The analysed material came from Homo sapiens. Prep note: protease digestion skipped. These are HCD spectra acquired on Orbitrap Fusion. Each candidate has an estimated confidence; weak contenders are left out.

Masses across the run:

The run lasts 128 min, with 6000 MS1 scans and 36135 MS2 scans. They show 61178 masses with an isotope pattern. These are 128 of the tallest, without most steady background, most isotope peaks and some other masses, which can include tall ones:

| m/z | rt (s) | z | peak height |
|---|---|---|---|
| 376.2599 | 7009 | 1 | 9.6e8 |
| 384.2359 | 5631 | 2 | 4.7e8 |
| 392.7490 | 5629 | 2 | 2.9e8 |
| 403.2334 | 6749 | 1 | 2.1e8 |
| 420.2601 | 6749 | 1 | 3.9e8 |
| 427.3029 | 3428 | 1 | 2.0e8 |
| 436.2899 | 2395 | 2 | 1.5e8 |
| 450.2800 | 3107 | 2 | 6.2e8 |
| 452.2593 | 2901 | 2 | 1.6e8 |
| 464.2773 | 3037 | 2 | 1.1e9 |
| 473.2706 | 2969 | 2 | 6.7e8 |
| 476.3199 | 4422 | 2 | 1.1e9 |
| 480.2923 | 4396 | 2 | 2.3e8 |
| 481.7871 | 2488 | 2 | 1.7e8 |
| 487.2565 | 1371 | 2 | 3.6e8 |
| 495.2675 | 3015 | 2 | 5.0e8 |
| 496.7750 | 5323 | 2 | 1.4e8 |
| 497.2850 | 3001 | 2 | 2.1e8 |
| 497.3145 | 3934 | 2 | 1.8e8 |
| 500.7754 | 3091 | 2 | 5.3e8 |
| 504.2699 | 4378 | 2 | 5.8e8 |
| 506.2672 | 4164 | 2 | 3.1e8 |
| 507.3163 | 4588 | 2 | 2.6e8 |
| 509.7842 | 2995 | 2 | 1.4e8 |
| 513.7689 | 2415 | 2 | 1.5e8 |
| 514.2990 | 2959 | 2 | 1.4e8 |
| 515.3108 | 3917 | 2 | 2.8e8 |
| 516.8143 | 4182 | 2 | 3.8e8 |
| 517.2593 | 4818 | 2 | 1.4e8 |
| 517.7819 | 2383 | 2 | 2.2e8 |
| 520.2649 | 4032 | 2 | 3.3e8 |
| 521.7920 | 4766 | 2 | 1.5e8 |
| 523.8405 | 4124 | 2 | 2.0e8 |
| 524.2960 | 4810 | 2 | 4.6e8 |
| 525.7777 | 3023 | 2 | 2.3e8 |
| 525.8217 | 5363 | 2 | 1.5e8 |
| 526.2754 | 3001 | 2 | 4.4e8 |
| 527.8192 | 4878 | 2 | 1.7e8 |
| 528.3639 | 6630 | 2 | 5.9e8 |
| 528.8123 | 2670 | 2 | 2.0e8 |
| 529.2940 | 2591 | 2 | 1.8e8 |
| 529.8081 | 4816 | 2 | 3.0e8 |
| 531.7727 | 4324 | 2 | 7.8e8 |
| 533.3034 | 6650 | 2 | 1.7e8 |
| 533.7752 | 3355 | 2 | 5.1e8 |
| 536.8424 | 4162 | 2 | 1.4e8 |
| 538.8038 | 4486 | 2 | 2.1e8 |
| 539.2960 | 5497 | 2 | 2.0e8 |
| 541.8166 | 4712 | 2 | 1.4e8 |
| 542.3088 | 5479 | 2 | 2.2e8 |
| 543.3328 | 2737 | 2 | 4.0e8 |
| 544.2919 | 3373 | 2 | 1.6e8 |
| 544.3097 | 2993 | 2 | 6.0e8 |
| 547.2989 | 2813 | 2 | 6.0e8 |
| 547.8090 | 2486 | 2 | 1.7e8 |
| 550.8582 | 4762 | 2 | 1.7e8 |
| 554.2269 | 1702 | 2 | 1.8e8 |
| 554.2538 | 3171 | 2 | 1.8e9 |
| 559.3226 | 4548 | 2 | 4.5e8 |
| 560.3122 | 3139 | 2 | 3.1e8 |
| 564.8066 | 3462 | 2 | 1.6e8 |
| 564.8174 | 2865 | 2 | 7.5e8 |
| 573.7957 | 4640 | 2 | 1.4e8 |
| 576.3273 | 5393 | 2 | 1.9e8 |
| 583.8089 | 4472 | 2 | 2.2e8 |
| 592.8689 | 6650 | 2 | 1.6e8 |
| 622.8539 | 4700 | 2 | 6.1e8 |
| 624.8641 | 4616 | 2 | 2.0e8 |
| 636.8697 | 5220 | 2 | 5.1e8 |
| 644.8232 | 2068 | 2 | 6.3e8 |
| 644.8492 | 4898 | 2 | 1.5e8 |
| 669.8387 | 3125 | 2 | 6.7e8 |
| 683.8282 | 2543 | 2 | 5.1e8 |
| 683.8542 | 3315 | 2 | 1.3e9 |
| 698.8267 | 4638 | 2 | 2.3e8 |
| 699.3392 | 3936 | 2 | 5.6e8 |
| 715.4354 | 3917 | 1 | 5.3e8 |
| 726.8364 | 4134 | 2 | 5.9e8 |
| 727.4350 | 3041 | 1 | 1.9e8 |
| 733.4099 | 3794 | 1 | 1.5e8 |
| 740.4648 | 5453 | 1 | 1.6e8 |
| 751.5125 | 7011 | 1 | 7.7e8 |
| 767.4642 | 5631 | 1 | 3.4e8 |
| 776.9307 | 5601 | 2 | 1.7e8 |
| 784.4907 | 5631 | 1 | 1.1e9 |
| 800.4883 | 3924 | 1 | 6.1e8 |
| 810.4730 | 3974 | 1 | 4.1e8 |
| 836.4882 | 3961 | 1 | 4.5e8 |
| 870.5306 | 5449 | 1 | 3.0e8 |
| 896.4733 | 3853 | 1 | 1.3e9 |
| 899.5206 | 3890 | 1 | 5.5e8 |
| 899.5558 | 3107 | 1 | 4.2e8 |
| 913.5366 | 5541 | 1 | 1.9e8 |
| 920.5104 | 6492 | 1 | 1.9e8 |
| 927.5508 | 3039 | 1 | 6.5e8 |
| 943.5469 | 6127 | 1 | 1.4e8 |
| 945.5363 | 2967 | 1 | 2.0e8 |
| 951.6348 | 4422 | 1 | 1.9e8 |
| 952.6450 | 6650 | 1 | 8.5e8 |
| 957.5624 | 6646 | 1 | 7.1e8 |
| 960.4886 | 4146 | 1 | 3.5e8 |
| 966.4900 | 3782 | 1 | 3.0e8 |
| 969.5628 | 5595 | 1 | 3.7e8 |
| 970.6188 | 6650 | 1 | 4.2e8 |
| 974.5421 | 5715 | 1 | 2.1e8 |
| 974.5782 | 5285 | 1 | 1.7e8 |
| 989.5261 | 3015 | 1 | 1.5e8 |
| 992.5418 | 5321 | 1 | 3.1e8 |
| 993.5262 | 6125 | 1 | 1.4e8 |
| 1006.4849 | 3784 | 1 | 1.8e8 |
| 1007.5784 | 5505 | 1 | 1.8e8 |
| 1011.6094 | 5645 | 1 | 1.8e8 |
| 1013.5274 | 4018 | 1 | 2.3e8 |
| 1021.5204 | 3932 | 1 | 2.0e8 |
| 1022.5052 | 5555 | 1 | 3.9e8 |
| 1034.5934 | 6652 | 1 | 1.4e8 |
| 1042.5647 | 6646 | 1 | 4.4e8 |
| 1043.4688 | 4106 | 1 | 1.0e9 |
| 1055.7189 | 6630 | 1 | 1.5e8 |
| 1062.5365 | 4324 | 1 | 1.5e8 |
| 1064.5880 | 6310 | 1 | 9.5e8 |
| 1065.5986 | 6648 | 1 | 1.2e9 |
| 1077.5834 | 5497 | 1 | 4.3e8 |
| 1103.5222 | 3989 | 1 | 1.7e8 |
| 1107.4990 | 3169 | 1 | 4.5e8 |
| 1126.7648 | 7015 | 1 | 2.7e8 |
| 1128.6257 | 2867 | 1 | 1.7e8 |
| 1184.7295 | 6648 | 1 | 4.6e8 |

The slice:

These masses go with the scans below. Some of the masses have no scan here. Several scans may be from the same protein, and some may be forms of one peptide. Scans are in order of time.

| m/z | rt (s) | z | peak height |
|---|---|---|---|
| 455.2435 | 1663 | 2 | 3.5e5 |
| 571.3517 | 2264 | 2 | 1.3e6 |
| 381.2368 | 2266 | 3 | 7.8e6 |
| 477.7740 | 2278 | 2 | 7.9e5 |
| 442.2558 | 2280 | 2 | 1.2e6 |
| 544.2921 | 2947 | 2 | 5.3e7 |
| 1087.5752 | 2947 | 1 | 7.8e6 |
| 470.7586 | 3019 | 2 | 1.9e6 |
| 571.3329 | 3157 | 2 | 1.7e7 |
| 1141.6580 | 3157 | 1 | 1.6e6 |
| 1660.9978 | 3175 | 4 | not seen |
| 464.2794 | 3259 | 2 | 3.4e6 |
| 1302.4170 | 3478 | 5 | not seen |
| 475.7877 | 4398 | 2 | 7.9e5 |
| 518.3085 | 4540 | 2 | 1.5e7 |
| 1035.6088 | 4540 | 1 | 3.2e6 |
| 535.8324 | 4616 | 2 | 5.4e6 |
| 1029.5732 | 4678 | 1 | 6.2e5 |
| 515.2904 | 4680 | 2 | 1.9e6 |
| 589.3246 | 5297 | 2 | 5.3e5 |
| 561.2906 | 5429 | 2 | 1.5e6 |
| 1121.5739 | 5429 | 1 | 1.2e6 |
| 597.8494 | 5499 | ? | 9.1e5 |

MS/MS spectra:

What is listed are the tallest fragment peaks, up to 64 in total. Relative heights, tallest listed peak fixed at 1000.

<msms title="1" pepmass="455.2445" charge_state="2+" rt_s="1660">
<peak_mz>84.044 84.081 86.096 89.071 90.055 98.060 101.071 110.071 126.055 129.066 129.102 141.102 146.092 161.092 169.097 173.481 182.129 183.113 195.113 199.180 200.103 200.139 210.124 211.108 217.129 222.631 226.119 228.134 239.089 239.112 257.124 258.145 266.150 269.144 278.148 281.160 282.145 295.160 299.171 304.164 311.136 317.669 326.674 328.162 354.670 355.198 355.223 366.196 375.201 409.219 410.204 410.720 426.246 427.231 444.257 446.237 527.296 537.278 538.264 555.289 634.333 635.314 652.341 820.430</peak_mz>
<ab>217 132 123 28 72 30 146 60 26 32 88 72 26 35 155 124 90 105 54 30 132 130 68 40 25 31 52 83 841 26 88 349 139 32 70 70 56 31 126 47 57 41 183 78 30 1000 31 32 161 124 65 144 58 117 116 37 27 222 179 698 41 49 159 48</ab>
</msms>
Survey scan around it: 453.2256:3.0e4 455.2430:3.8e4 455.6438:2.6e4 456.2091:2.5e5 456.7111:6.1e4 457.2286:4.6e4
Peak identities:
m/z 90.055: y1 +A
m/z 161.092: y2 +A
m/z 258.145: y3 +P
m/z 355.198: y4 +P
m/z 228.134: b2 +QV
m/z 299.171: b3 +A
m/z 427.231: b4 +Q
m/z 555.289: b5 +Q
m/z 652.341: b6 +P
m/z 820.430: b8 +PA
m/z 210.124: b2-H2O
m/z 211.108: b2-NH3
m/z 281.160: b3-H2O
m/z 282.145: b3-NH3
m/z 409.219: b4-H2O
m/z 410.204: b4-NH3
m/z 537.278: b5-H2O
m/z 538.264: b5-NH3
m/z 634.333: b6-H2O
m/z 635.314: b6-NH3
m/z 101.071: a1
m/z 200.139: a2
m/z 527.296: a5
m/z 446.237: precursor-H2O++
m/z 141.102: internal PA-CO
m/z 169.097: internal PA
m/z 195.113: internal PP
m/z 200.103: internal AQ
m/z 226.119: internal QP
m/z 257.124: internal QQ
m/z 266.150: internal PPA
m/z 328.162: internal AQQ
m/z 84.044: immonium Q-NH3
Candidate sequences:
  QVAQQPPAA (99%)

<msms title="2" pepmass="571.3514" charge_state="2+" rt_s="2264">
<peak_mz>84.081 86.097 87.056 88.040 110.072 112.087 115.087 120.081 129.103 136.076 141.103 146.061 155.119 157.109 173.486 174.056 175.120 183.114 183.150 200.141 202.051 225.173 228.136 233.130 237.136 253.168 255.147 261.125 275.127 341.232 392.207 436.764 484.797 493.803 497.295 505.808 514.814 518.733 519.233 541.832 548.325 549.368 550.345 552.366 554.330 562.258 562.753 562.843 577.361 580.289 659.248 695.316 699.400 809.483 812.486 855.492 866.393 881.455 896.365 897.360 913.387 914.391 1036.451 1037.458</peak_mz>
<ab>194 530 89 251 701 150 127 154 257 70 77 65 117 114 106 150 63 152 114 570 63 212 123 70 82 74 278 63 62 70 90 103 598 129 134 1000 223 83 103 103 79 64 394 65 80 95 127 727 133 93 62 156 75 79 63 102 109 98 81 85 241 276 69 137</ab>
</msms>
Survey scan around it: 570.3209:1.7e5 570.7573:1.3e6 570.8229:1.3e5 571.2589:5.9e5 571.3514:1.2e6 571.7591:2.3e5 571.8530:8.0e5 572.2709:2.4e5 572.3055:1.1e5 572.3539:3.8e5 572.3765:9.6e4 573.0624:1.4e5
Peak identities:
m/z 548.325: y4
m/z 436.764: y7++ +APR
m/z 341.232: b3 +RIA
m/z 505.808: b8++
m/z 855.492: y7-NH3
m/z 484.797: y8-NH3++
m/z 253.168: b2-NH3
m/z 577.361: b5-NH3
m/z 497.295: b8-NH3++
m/z 562.843: precursor-NH3++
m/z 86.097: immonium L/I
m/z 112.087: immonium R-NH3
m/z 136.076: immonium Y
Candidate sequences:
  RIAPRPYRL (95%)

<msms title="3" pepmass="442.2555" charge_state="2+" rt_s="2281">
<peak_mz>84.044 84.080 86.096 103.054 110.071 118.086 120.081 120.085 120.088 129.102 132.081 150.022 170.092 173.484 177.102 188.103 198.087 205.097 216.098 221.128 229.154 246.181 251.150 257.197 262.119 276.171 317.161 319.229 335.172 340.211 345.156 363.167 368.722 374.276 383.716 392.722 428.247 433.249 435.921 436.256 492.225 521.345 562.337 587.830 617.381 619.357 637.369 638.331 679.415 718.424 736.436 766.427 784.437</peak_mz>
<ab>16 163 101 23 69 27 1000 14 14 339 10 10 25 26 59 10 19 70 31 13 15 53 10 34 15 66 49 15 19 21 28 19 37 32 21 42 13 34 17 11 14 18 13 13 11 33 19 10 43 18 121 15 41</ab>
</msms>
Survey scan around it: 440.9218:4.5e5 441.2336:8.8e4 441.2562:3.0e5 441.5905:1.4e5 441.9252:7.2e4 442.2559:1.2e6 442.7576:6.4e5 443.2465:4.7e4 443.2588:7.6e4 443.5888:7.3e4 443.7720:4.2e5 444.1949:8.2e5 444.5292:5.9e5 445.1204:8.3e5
Peak identities:
m/z 118.086: y1 +V
m/z 246.181: y2 +K
m/z 374.276: y3 +K
m/z 521.345: y4 +F
m/z 679.415: y6 +GT
m/z 340.211: y6++
m/z 736.436: y7 +G
m/z 368.722: y7++
m/z 205.097: b2 +FG
m/z 262.119: b3 +G
m/z 363.167: b4 +T
m/z 638.331: b6 +FK
m/z 766.427: b7 +K
m/z 383.716: b7++
m/z 229.154: y2-NH3
m/z 718.424: y7-H2O
m/z 345.156: b4-H2O
m/z 492.225: b5-H2O
m/z 177.102: a2
m/z 335.172: a4
m/z 433.249: precursor-H2O++
m/z 198.087: internal GGT-H2O
m/z 216.098: internal GGT
m/z 257.197: internal KK
m/z 276.171: internal FK
m/z 84.080: immonium K-NH3
m/z 120.081: immonium F
Candidate sequences:
  FGGTFKKV (99%)

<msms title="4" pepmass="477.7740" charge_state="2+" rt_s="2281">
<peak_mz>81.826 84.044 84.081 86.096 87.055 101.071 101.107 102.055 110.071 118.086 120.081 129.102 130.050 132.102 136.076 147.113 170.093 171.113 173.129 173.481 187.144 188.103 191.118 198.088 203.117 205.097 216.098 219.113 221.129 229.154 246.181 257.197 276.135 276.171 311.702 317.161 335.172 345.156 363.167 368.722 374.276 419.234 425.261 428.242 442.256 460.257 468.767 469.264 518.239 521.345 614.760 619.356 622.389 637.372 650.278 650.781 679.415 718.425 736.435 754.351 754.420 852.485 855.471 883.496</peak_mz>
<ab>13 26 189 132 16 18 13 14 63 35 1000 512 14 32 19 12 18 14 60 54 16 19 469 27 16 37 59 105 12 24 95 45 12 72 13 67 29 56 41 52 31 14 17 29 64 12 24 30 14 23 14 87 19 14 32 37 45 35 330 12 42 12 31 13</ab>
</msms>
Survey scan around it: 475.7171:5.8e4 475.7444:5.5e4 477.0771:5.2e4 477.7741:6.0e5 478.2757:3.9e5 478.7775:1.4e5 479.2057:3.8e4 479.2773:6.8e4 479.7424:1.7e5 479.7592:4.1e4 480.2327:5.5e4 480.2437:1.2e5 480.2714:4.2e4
Against scan 3, the neutral mass is about 71.04 Da heavier. Shared peaks include that scan's y1, y2, y3, y4, y6, y7 and y7++. Shifted by that mass, divided by the ion's charge: that scan's b2 to 276.135 (b3 here), b7++ to 419.234 (b8++ here).
Peak identities:
m/z 118.086: y1 +V
m/z 246.181: y2 +K
m/z 374.276: y3 +K
m/z 521.345: y4 +F
m/z 622.389: y5 +T
m/z 311.702: y5++
m/z 679.415: y6 +G
m/z 736.435: y7 +G
m/z 368.722: y7++
m/z 883.496: y8 +F
m/z 442.256: y8++
m/z 219.113: b2 +AF
m/z 276.135: b3 +G
m/z 419.234: b8++
m/z 229.154: y2-NH3
m/z 718.425: y7-H2O
m/z 191.118: a2
m/z 468.767: precursor-H2O++
m/z 469.264: precursor-NH3++
m/z 198.088: internal GGT-H2O
m/z 205.097: internal FG
m/z 216.098: internal GGT
m/z 257.197: internal KK
m/z 276.171: internal FK
m/z 363.167: internal FGGT
m/z 84.081: immonium K-NH3
m/z 101.107: immonium K
m/z 120.081: immonium F
Candidate sequences:
  AFGGTFKKV (99%)

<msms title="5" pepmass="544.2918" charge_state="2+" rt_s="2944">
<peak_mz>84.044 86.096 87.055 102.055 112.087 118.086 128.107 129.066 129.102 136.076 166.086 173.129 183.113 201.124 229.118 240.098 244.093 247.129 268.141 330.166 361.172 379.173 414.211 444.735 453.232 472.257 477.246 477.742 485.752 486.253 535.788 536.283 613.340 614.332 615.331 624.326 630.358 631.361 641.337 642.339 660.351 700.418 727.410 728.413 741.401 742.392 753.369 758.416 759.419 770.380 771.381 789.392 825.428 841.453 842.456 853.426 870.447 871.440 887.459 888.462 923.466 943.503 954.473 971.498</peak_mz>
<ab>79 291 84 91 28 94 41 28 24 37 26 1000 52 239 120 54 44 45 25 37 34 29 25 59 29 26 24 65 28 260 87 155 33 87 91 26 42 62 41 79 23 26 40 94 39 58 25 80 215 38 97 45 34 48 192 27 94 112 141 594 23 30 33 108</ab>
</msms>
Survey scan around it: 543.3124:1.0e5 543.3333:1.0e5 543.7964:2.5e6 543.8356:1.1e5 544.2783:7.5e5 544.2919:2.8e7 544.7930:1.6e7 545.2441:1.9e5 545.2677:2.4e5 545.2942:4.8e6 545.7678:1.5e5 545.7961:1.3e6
Peak identities:
m/z 118.086: y1 +V
m/z 247.129: y2 +E
m/z 361.172: y3 +N
m/z 630.358: y5 +RL
m/z 758.416: y6 +Q
m/z 887.459: y7 +E
m/z 201.124: b2 +SL
m/z 330.166: b3 +E
m/z 614.332: b5 +QR
m/z 727.410: b6 +L
m/z 841.453: b7 +N
m/z 485.752: b8++ +E
m/z 229.118: y2-H2O
m/z 183.113: b2-H2O
m/z 173.129: a2
m/z 244.093: internal NE
m/z 414.211: internal EQR
m/z 84.044: immonium E-H2O
m/z 86.096: immonium L/I
m/z 87.055: immonium N
m/z 102.055: immonium E
m/z 112.087: immonium R-NH3
Candidate sequences:
  SLEQRLNEV (99%)

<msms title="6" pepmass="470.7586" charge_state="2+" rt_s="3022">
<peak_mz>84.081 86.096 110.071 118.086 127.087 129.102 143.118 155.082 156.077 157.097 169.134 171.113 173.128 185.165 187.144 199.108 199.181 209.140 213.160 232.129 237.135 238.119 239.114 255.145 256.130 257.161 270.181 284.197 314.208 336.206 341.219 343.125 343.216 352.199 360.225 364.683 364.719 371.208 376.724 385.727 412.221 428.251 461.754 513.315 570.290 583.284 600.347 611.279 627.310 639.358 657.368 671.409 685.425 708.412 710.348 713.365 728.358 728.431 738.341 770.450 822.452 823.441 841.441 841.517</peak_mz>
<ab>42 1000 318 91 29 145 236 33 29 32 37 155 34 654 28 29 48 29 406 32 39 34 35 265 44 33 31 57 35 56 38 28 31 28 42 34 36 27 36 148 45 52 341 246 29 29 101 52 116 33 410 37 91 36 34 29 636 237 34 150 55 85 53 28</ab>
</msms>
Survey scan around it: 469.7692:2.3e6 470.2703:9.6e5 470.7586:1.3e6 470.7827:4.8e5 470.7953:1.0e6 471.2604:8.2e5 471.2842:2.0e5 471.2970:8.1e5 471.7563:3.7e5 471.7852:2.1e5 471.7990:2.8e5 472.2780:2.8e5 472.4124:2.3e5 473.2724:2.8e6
Peak identities:
m/z 118.086: y1 +V
m/z 255.145: y2 +H
m/z 570.290: y5 +DSI
m/z 627.310: y6 +G
m/z 728.358: y7 +T
m/z 364.683: y7++
m/z 841.441: y8 +L
m/z 213.160: b2 +VL
m/z 314.208: b3 +T
m/z 412.221: b8++
m/z 237.135: y2-H2O
m/z 710.348: y7-H2O
m/z 185.165: a2
m/z 461.754: precursor-H2O++
m/z 86.096: immonium L/I
m/z 110.071: immonium H
Candidate sequences:
  VLTGDSIHV (99%)
Likely co-fragmented peptide: VLGPTLKNV, 2+, precursor 470.80. Ions: y2 232.129, b3 270.181, y3 360.225, y6 671.409, y7 728.431, y8 841.517

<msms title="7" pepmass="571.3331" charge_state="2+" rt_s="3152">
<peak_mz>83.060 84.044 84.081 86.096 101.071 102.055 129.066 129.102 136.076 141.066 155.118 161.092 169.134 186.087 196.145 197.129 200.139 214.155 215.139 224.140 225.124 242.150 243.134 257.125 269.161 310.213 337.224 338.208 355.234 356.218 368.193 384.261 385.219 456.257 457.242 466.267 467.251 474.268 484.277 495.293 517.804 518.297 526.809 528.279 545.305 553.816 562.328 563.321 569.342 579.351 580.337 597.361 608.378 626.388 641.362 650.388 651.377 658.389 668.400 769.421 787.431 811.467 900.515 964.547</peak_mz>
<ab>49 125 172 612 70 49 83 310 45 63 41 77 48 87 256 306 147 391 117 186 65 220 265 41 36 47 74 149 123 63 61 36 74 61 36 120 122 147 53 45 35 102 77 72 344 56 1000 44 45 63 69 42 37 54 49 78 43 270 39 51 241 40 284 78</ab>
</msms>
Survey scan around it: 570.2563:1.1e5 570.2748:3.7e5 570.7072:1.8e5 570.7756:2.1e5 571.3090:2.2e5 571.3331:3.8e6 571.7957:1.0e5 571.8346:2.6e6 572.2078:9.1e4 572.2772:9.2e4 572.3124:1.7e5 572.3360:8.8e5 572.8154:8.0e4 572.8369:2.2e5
Peak identities:
m/z 161.092: y2 +AA
m/z 474.268: y5 +KAN
m/z 545.305: y6 +A
m/z 658.389: y7 +I
m/z 787.431: y8 +E
m/z 900.515: y9 +L
m/z 242.150: b2 +QL
m/z 355.234: b3 +L
m/z 484.277: b4 +E
m/z 597.361: b5 +I
m/z 668.400: b6 +A
m/z 526.809: b10++
m/z 257.125: y3-H2O
m/z 457.242: y5-NH3
m/z 528.279: y6-NH3
m/z 641.362: y7-NH3
m/z 769.421: y8-H2O
m/z 224.140: b2-H2O
m/z 225.124: b2-NH3
m/z 337.224: b3-H2O
m/z 338.208: b3-NH3
m/z 466.267: b4-H2O
m/z 467.251: b4-NH3
m/z 579.351: b5-H2O
m/z 580.337: b5-NH3
m/z 650.388: b6-H2O
m/z 651.377: b6-NH3
m/z 964.547: b9-NH3
m/z 517.804: b10-H2O++
m/z 518.297: b10-NH3++
m/z 101.071: a1
m/z 214.155: a2
m/z 562.328: precursor-H2O++
m/z 186.087: internal AN
m/z 200.139: internal AK
m/z 215.139: internal LE-CO
m/z 243.134: internal LE
m/z 356.218: internal LLE
m/z 384.261: internal IAKA
m/z 385.219: internal AKAN
m/z 84.044: immonium E-H2O
m/z 84.081: immonium K-NH3
m/z 86.096: immonium L/I
m/z 102.055: immonium E
Candidate sequences:
  QLLEIAKANAA (99%)

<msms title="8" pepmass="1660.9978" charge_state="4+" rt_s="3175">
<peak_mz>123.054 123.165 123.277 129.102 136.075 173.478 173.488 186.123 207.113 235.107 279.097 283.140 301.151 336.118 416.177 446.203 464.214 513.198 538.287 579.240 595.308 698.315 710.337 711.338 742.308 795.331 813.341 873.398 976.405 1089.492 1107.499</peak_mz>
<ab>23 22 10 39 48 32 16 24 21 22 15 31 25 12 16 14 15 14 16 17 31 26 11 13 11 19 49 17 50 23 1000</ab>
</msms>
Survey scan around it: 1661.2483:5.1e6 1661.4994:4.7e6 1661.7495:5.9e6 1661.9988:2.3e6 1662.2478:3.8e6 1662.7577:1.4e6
Peak identities: no assignments
Candidate sequences: unassigned

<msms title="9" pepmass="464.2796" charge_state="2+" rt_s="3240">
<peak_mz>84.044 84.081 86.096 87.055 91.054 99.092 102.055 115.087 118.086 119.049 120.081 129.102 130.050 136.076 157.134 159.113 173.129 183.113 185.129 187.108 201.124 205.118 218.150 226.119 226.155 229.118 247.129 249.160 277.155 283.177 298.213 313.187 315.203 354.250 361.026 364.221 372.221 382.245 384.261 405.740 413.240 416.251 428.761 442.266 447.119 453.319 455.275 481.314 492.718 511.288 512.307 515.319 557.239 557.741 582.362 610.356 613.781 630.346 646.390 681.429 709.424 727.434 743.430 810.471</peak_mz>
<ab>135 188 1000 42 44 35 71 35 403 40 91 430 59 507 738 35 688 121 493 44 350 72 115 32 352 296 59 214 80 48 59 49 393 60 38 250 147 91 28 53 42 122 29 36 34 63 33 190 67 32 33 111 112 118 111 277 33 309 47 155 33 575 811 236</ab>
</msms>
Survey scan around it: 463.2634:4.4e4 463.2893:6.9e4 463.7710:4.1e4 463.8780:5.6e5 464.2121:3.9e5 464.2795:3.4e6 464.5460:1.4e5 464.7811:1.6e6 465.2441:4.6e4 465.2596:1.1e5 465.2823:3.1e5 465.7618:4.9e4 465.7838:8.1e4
Peak identities:
m/z 218.150: y2 +KA
m/z 315.203: y3 +P
m/z 416.251: y4 +T
m/z 515.319: y5 +V
m/z 630.346: y6 +D
m/z 743.430: y7 +L
m/z 372.221: y7++
m/z 428.761: y8++ +L
m/z 185.129: b2 +AL
m/z 298.213: b3 +L
m/z 413.240: b4 +D
m/z 512.307: b5 +V
m/z 201.124: y2-NH3
m/z 249.160: y5-H2O++
m/z 157.134: a2
m/z 455.275: precursor-H2O++
m/z 226.155: internal PK
m/z 229.118: internal LD
m/z 84.081: immonium K-NH3
m/z 86.096: immonium L/I
Candidate sequences:
  ALLDVTPKA (99%)
Likely co-fragmented peptide: SLPKGVVEV, 2+, precursor 464.28. Ions: y1 118.086, y2 247.129, b6 582.362, b7 681.429, y7 727.434, b8 810.471

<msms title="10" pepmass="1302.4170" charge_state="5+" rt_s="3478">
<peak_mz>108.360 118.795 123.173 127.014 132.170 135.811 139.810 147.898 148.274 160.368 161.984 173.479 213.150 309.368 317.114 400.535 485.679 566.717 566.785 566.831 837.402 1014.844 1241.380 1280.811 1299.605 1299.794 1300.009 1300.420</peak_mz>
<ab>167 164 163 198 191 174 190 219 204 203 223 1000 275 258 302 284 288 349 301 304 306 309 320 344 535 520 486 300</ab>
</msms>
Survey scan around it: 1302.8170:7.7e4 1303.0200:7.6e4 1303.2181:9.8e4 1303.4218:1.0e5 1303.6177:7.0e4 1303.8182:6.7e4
Peak identities: no assignments
Candidate sequences: unassigned

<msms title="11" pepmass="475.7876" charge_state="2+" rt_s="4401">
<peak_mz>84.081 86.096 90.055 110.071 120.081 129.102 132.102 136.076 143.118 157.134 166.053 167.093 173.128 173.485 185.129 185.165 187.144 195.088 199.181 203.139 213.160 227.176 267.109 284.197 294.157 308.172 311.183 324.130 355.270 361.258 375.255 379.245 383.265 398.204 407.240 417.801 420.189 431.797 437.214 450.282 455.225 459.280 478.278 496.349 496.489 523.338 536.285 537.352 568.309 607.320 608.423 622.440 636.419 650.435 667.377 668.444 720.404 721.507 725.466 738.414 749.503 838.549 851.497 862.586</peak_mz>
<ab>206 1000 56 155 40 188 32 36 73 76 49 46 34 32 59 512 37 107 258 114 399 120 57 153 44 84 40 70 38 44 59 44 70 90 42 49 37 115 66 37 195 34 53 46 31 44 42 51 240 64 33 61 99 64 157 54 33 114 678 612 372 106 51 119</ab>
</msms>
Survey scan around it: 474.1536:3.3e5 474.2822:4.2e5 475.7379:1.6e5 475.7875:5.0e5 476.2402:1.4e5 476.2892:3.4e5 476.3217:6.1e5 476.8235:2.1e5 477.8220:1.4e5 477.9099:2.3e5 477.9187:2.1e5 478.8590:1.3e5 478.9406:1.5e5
Peak identities:
m/z 132.102: y1 +L
m/z 398.204: y3 +HE
m/z 455.225: y4 +G
m/z 568.309: y5 +L
m/z 667.377: y6 +V
m/z 738.414: y7 +A
m/z 851.497: y8 +L
m/z 213.160: b2 +VL
m/z 284.197: b3 +A
m/z 383.265: b4 +V
m/z 496.349: b5 +L
m/z 437.214: y4-H2O
m/z 720.404: y7-H2O
m/z 185.165: a2
m/z 355.270: a4
m/z 157.134: internal LA-CO
m/z 167.093: internal GH-CO
m/z 185.129: internal LA
m/z 195.088: internal GH
m/z 267.109: internal HE
m/z 308.172: internal LGH
m/z 324.130: internal GHE
m/z 407.240: internal VLGH
m/z 86.096: immonium L/I
m/z 110.071: immonium H
Candidate sequences:
  VLAVLGHEL (99%)
Likely co-fragmented peptide: LLGPRLVLA, 2+, precursor 476.32. Ions: y1 90.055, y2 203.139, b2 227.176, b5 537.352, b6 650.435, y6 668.444, y7 725.466, b7 749.503, y8 838.549, b8 862.586

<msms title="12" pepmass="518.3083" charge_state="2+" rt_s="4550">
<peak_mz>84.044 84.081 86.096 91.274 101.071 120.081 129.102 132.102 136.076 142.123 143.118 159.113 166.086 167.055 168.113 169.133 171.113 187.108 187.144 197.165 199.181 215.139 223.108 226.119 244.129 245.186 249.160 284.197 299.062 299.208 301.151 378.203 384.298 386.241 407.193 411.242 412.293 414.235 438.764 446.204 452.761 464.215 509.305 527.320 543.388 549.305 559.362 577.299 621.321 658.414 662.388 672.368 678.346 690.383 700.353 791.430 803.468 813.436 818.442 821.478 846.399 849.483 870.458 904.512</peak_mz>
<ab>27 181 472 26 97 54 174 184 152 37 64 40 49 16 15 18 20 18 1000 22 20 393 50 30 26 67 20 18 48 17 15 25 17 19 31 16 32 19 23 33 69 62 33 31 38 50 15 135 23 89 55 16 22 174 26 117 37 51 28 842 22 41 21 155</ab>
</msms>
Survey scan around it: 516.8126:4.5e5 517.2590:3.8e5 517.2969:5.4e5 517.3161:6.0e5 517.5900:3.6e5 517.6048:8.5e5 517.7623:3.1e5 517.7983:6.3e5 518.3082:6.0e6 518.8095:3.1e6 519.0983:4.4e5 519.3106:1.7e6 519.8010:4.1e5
Peak identities:
m/z 132.102: y1 +L
m/z 245.186: y2 +L
m/z 543.388: y5 +KGL
m/z 658.414: y6 +D
m/z 821.478: y7 +Y
m/z 411.242: y7++
m/z 215.139: b2 +TL
m/z 378.203: b3 +Y
m/z 621.321: b5 +DK
m/z 678.346: b6 +G
m/z 791.430: b7 +L
m/z 904.512: b8 +L
m/z 452.761: b8++
m/z 803.468: y7-H2O
m/z 187.144: a2
m/z 509.305: precursor-H2O++
m/z 143.118: internal GL-CO
m/z 171.113: internal GL
m/z 244.129: internal DK
m/z 284.197: internal GLL
m/z 299.208: internal KGL
m/z 301.151: internal DKG
m/z 407.193: internal YDK
m/z 412.293: internal KGLL
m/z 414.235: internal DKGL
m/z 464.215: internal YDKG
m/z 84.081: immonium K-NH3
m/z 86.096: immonium L/I
m/z 136.076: immonium Y
Candidate sequences:
  TLYDKGLLL (99%)

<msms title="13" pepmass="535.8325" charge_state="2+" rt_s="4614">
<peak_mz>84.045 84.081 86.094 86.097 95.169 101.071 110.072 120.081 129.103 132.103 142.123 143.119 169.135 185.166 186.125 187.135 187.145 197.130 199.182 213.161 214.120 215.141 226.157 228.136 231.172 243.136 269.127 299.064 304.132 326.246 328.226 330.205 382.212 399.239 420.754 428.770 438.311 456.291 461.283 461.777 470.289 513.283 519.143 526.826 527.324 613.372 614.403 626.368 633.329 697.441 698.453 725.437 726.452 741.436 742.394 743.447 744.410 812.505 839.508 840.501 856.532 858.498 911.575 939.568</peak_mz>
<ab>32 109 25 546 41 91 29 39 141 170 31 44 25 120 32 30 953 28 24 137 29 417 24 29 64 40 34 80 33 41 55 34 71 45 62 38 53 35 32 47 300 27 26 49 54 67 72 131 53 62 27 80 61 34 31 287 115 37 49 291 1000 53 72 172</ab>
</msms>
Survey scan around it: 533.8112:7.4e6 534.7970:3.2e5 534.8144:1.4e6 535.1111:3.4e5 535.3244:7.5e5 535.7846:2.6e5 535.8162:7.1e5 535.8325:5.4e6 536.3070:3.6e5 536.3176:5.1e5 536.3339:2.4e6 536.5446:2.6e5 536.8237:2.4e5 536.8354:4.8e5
Peak identities:
m/z 132.103: y1 +I
m/z 231.172: y2 +V
m/z 614.403: y5 +RIN
m/z 743.447: y6 +E
m/z 856.532: y7 +L
m/z 428.770: y7++
m/z 215.141: b2 +TL
m/z 328.226: b3 +L
m/z 613.372: b5 +ER
m/z 726.452: b6 +I
m/z 840.501: b7 +N
m/z 420.754: b7++
m/z 939.568: b8 +V
m/z 470.289: b8++
m/z 213.161: y2-H2O
m/z 725.437: y6-H2O
m/z 839.508: y7-NH3
m/z 197.130: b2-H2O
m/z 461.283: b8-H2O++
m/z 461.777: b8-NH3++
m/z 187.145: a2
m/z 812.505: a7
m/z 911.575: a8
m/z 526.826: precursor-H2O++
m/z 527.324: precursor-NH3++
m/z 186.125: internal NV-CO
m/z 214.120: internal NV
m/z 228.136: internal IN
m/z 243.136: internal LE
m/z 399.239: internal LER
m/z 513.283: internal ERIN
m/z 84.045: immonium E-H2O
m/z 86.097: immonium L/I
Candidate sequences:
  TLLERINVI (99%)

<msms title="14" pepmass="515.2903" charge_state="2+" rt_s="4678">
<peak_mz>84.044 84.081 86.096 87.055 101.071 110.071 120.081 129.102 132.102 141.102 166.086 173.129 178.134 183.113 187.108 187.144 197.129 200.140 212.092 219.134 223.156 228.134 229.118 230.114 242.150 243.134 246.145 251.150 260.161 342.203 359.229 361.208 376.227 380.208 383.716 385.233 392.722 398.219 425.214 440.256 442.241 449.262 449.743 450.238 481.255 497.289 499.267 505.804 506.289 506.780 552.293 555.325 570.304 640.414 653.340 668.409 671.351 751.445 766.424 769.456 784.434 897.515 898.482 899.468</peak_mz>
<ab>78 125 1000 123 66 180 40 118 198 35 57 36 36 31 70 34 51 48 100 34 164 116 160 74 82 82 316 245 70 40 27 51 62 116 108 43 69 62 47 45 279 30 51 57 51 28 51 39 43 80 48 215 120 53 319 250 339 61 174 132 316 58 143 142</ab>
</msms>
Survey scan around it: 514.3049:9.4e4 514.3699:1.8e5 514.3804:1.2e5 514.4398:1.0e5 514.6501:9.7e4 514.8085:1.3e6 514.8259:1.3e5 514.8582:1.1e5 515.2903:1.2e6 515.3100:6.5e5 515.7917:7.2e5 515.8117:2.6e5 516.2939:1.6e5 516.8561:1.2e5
Peak identities:
m/z 132.102: y1 +L
m/z 246.145: y2 +N
m/z 359.229: y3 +I
m/z 251.150: b2 +HL
m/z 398.219: b3 +F
m/z 499.267: b4 +T
m/z 570.304: b5 +A
m/z 671.351: b6 +T
m/z 784.434: b7 +I
m/z 392.722: b7++
m/z 898.482: b8 +N
m/z 449.743: b8++
m/z 228.134: y2-H2O
m/z 229.118: y2-NH3
m/z 342.203: y3-NH3
m/z 380.208: b3-H2O
m/z 481.255: b4-H2O
m/z 552.293: b5-H2O
m/z 653.340: b6-H2O
m/z 766.424: b7-H2O
m/z 383.716: b7-H2O++
m/z 223.156: a2
m/z 506.289: precursor-H2O++
m/z 506.780: precursor-NH3++
m/z 86.096: immonium L/I
m/z 87.055: immonium N
m/z 110.071: immonium H
m/z 120.081: immonium F
Candidate sequences:
  HLFTATINL (99%)

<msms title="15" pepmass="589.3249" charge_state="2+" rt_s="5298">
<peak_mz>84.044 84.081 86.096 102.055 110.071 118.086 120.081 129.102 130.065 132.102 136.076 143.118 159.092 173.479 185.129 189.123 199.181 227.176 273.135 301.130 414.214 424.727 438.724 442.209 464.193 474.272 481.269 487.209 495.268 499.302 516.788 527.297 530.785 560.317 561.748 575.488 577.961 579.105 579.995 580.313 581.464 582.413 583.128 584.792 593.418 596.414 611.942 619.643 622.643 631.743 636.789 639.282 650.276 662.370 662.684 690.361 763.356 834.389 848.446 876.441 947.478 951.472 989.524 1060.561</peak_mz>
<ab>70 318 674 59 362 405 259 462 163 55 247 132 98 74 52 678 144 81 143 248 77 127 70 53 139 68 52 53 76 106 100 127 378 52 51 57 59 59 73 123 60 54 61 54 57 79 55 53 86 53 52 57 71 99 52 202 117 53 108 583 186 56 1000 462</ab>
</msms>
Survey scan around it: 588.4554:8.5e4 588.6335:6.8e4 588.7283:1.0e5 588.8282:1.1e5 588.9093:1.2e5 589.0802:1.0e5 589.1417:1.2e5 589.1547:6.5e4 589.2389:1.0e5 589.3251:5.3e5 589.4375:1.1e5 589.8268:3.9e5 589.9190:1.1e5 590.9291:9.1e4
Peak identities:
m/z 118.086: y1 +V
m/z 189.123: y2 +A
m/z 951.472: y7
m/z 227.176: b2 +LL
m/z 527.297: b4 +YH
m/z 690.361: b5 +Y
m/z 876.441: b6 +W
m/z 438.724: b6++
m/z 989.524: b7 +I
m/z 495.268: b7++
m/z 1060.561: b8 +A
m/z 530.785: b8++
m/z 199.181: a2
m/z 499.302: a4
m/z 662.370: a5
m/z 848.446: a6
m/z 580.313: precursor-H2O++
m/z 185.129: internal IA
m/z 273.135: internal YH-CO
m/z 301.130: internal YH
m/z 414.214: internal LYH
m/z 464.193: internal YHY
m/z 487.209: internal HYW
m/z 650.276: internal YHYW
m/z 86.096: immonium L/I
m/z 110.071: immonium H
m/z 136.076: immonium Y
m/z 159.092: immonium W
Candidate sequences:
  LLYHYWIAV (95%)

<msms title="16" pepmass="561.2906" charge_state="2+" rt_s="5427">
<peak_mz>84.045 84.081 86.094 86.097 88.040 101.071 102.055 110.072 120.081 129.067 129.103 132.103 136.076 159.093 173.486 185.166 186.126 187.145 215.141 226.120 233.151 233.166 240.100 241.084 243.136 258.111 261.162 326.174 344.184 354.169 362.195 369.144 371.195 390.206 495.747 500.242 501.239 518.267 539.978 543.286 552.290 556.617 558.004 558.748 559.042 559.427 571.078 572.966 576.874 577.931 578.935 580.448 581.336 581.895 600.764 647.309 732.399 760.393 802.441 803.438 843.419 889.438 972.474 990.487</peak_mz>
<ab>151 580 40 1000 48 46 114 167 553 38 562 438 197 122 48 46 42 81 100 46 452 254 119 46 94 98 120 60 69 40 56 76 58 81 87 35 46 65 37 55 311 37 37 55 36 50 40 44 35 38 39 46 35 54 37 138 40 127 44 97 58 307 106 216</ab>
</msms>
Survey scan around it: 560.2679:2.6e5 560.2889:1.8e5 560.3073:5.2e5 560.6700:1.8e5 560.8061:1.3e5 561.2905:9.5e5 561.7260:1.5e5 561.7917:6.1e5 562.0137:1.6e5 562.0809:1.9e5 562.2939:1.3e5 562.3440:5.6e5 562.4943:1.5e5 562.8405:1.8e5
Peak identities:
m/z 132.103: y1 +I
m/z 233.151: y2 +T
m/z 362.195: y3 +E
m/z 261.162: b2 +FL
m/z 390.206: b3 +E
m/z 518.267: b4 +Q
m/z 647.309: b5 +E
m/z 760.393: b6 +L
m/z 889.438: b7 +E
m/z 990.487: b8 +T
m/z 215.141: y2-H2O
m/z 344.184: y3-H2O
m/z 843.419: y7-H2O
m/z 501.239: b4-NH3
m/z 972.474: b8-H2O
m/z 233.166: a2
m/z 732.399: a6
m/z 552.290: precursor-H2O++
m/z 240.100: internal EQ-H2O
m/z 243.136: internal LE
m/z 258.111: internal EQ
m/z 371.195: internal LEQ
m/z 500.242: internal LEQE
m/z 84.045: immonium E-H2O
m/z 86.097: immonium L/I
m/z 101.071: immonium Q
m/z 102.055: immonium E
m/z 120.081: immonium F
Candidate sequences:
  FLEQELETI (99%)

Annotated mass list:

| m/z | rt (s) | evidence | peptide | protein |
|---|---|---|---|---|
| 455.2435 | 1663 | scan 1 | QVAQQPPAA | WNK1 |
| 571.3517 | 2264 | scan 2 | RIAPRPYRL | SON |
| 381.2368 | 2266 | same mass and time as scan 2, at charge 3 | RIAPRPYRL | SON |
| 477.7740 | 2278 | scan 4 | AFGGTFKKV | PLTP |
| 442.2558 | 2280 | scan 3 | FGGTFKKV | PLTP |
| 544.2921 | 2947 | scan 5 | SLEQRLNEV | PKN2 |
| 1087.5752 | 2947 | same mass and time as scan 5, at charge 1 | SLEQRLNEV | PKN2 |
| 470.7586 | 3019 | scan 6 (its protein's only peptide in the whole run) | VLTGDSIHV | ZFX (rests on one peptide) |
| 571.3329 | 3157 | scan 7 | QLLEIAKANAA | SON |
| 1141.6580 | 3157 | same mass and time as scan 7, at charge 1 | QLLEIAKANAA | SON |
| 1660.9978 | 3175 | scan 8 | unassigned | - |
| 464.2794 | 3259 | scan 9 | ALLDVTPKA | TJP2 |
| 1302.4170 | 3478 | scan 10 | unassigned | - |
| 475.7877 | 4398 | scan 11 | VLAVLGHEL | ZMPSTE24 |
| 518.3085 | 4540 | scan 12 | TLYDKGLLL | RIOX1 |
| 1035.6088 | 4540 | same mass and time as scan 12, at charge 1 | TLYDKGLLL | RIOX1 |
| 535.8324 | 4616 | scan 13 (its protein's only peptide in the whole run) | TLLERINVI | EDRF1 (rests on one peptide) |
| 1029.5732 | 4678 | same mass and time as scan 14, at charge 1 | HLFTATINL | TJP2 |
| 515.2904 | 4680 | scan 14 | HLFTATINL | TJP2 |
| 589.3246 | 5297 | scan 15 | LLYHYWIAV | FAR1 |
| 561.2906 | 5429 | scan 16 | FLEQELETI | PLTP |
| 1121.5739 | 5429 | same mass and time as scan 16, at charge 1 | FLEQELETI | PLTP |
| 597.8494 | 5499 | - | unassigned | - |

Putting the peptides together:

- Scans 2 and 7: 2 peptides of Protein SON (SON, P18583). These scans cover residues 978-986 and 2057-2067 of its 2426 residues.
- Scans 3, 4 and 16: 3 peptides of Phospholipid transfer protein (PLTP, P55058). These scans cover residues 41-49 and 156-164 of its 493 residues.
- Scans 9 and 14: 2 peptides of Tight junction protein 2 (TJP2, Q9UDY2). These scans cover residues 789-797 and 852-860 of its 1190 residues.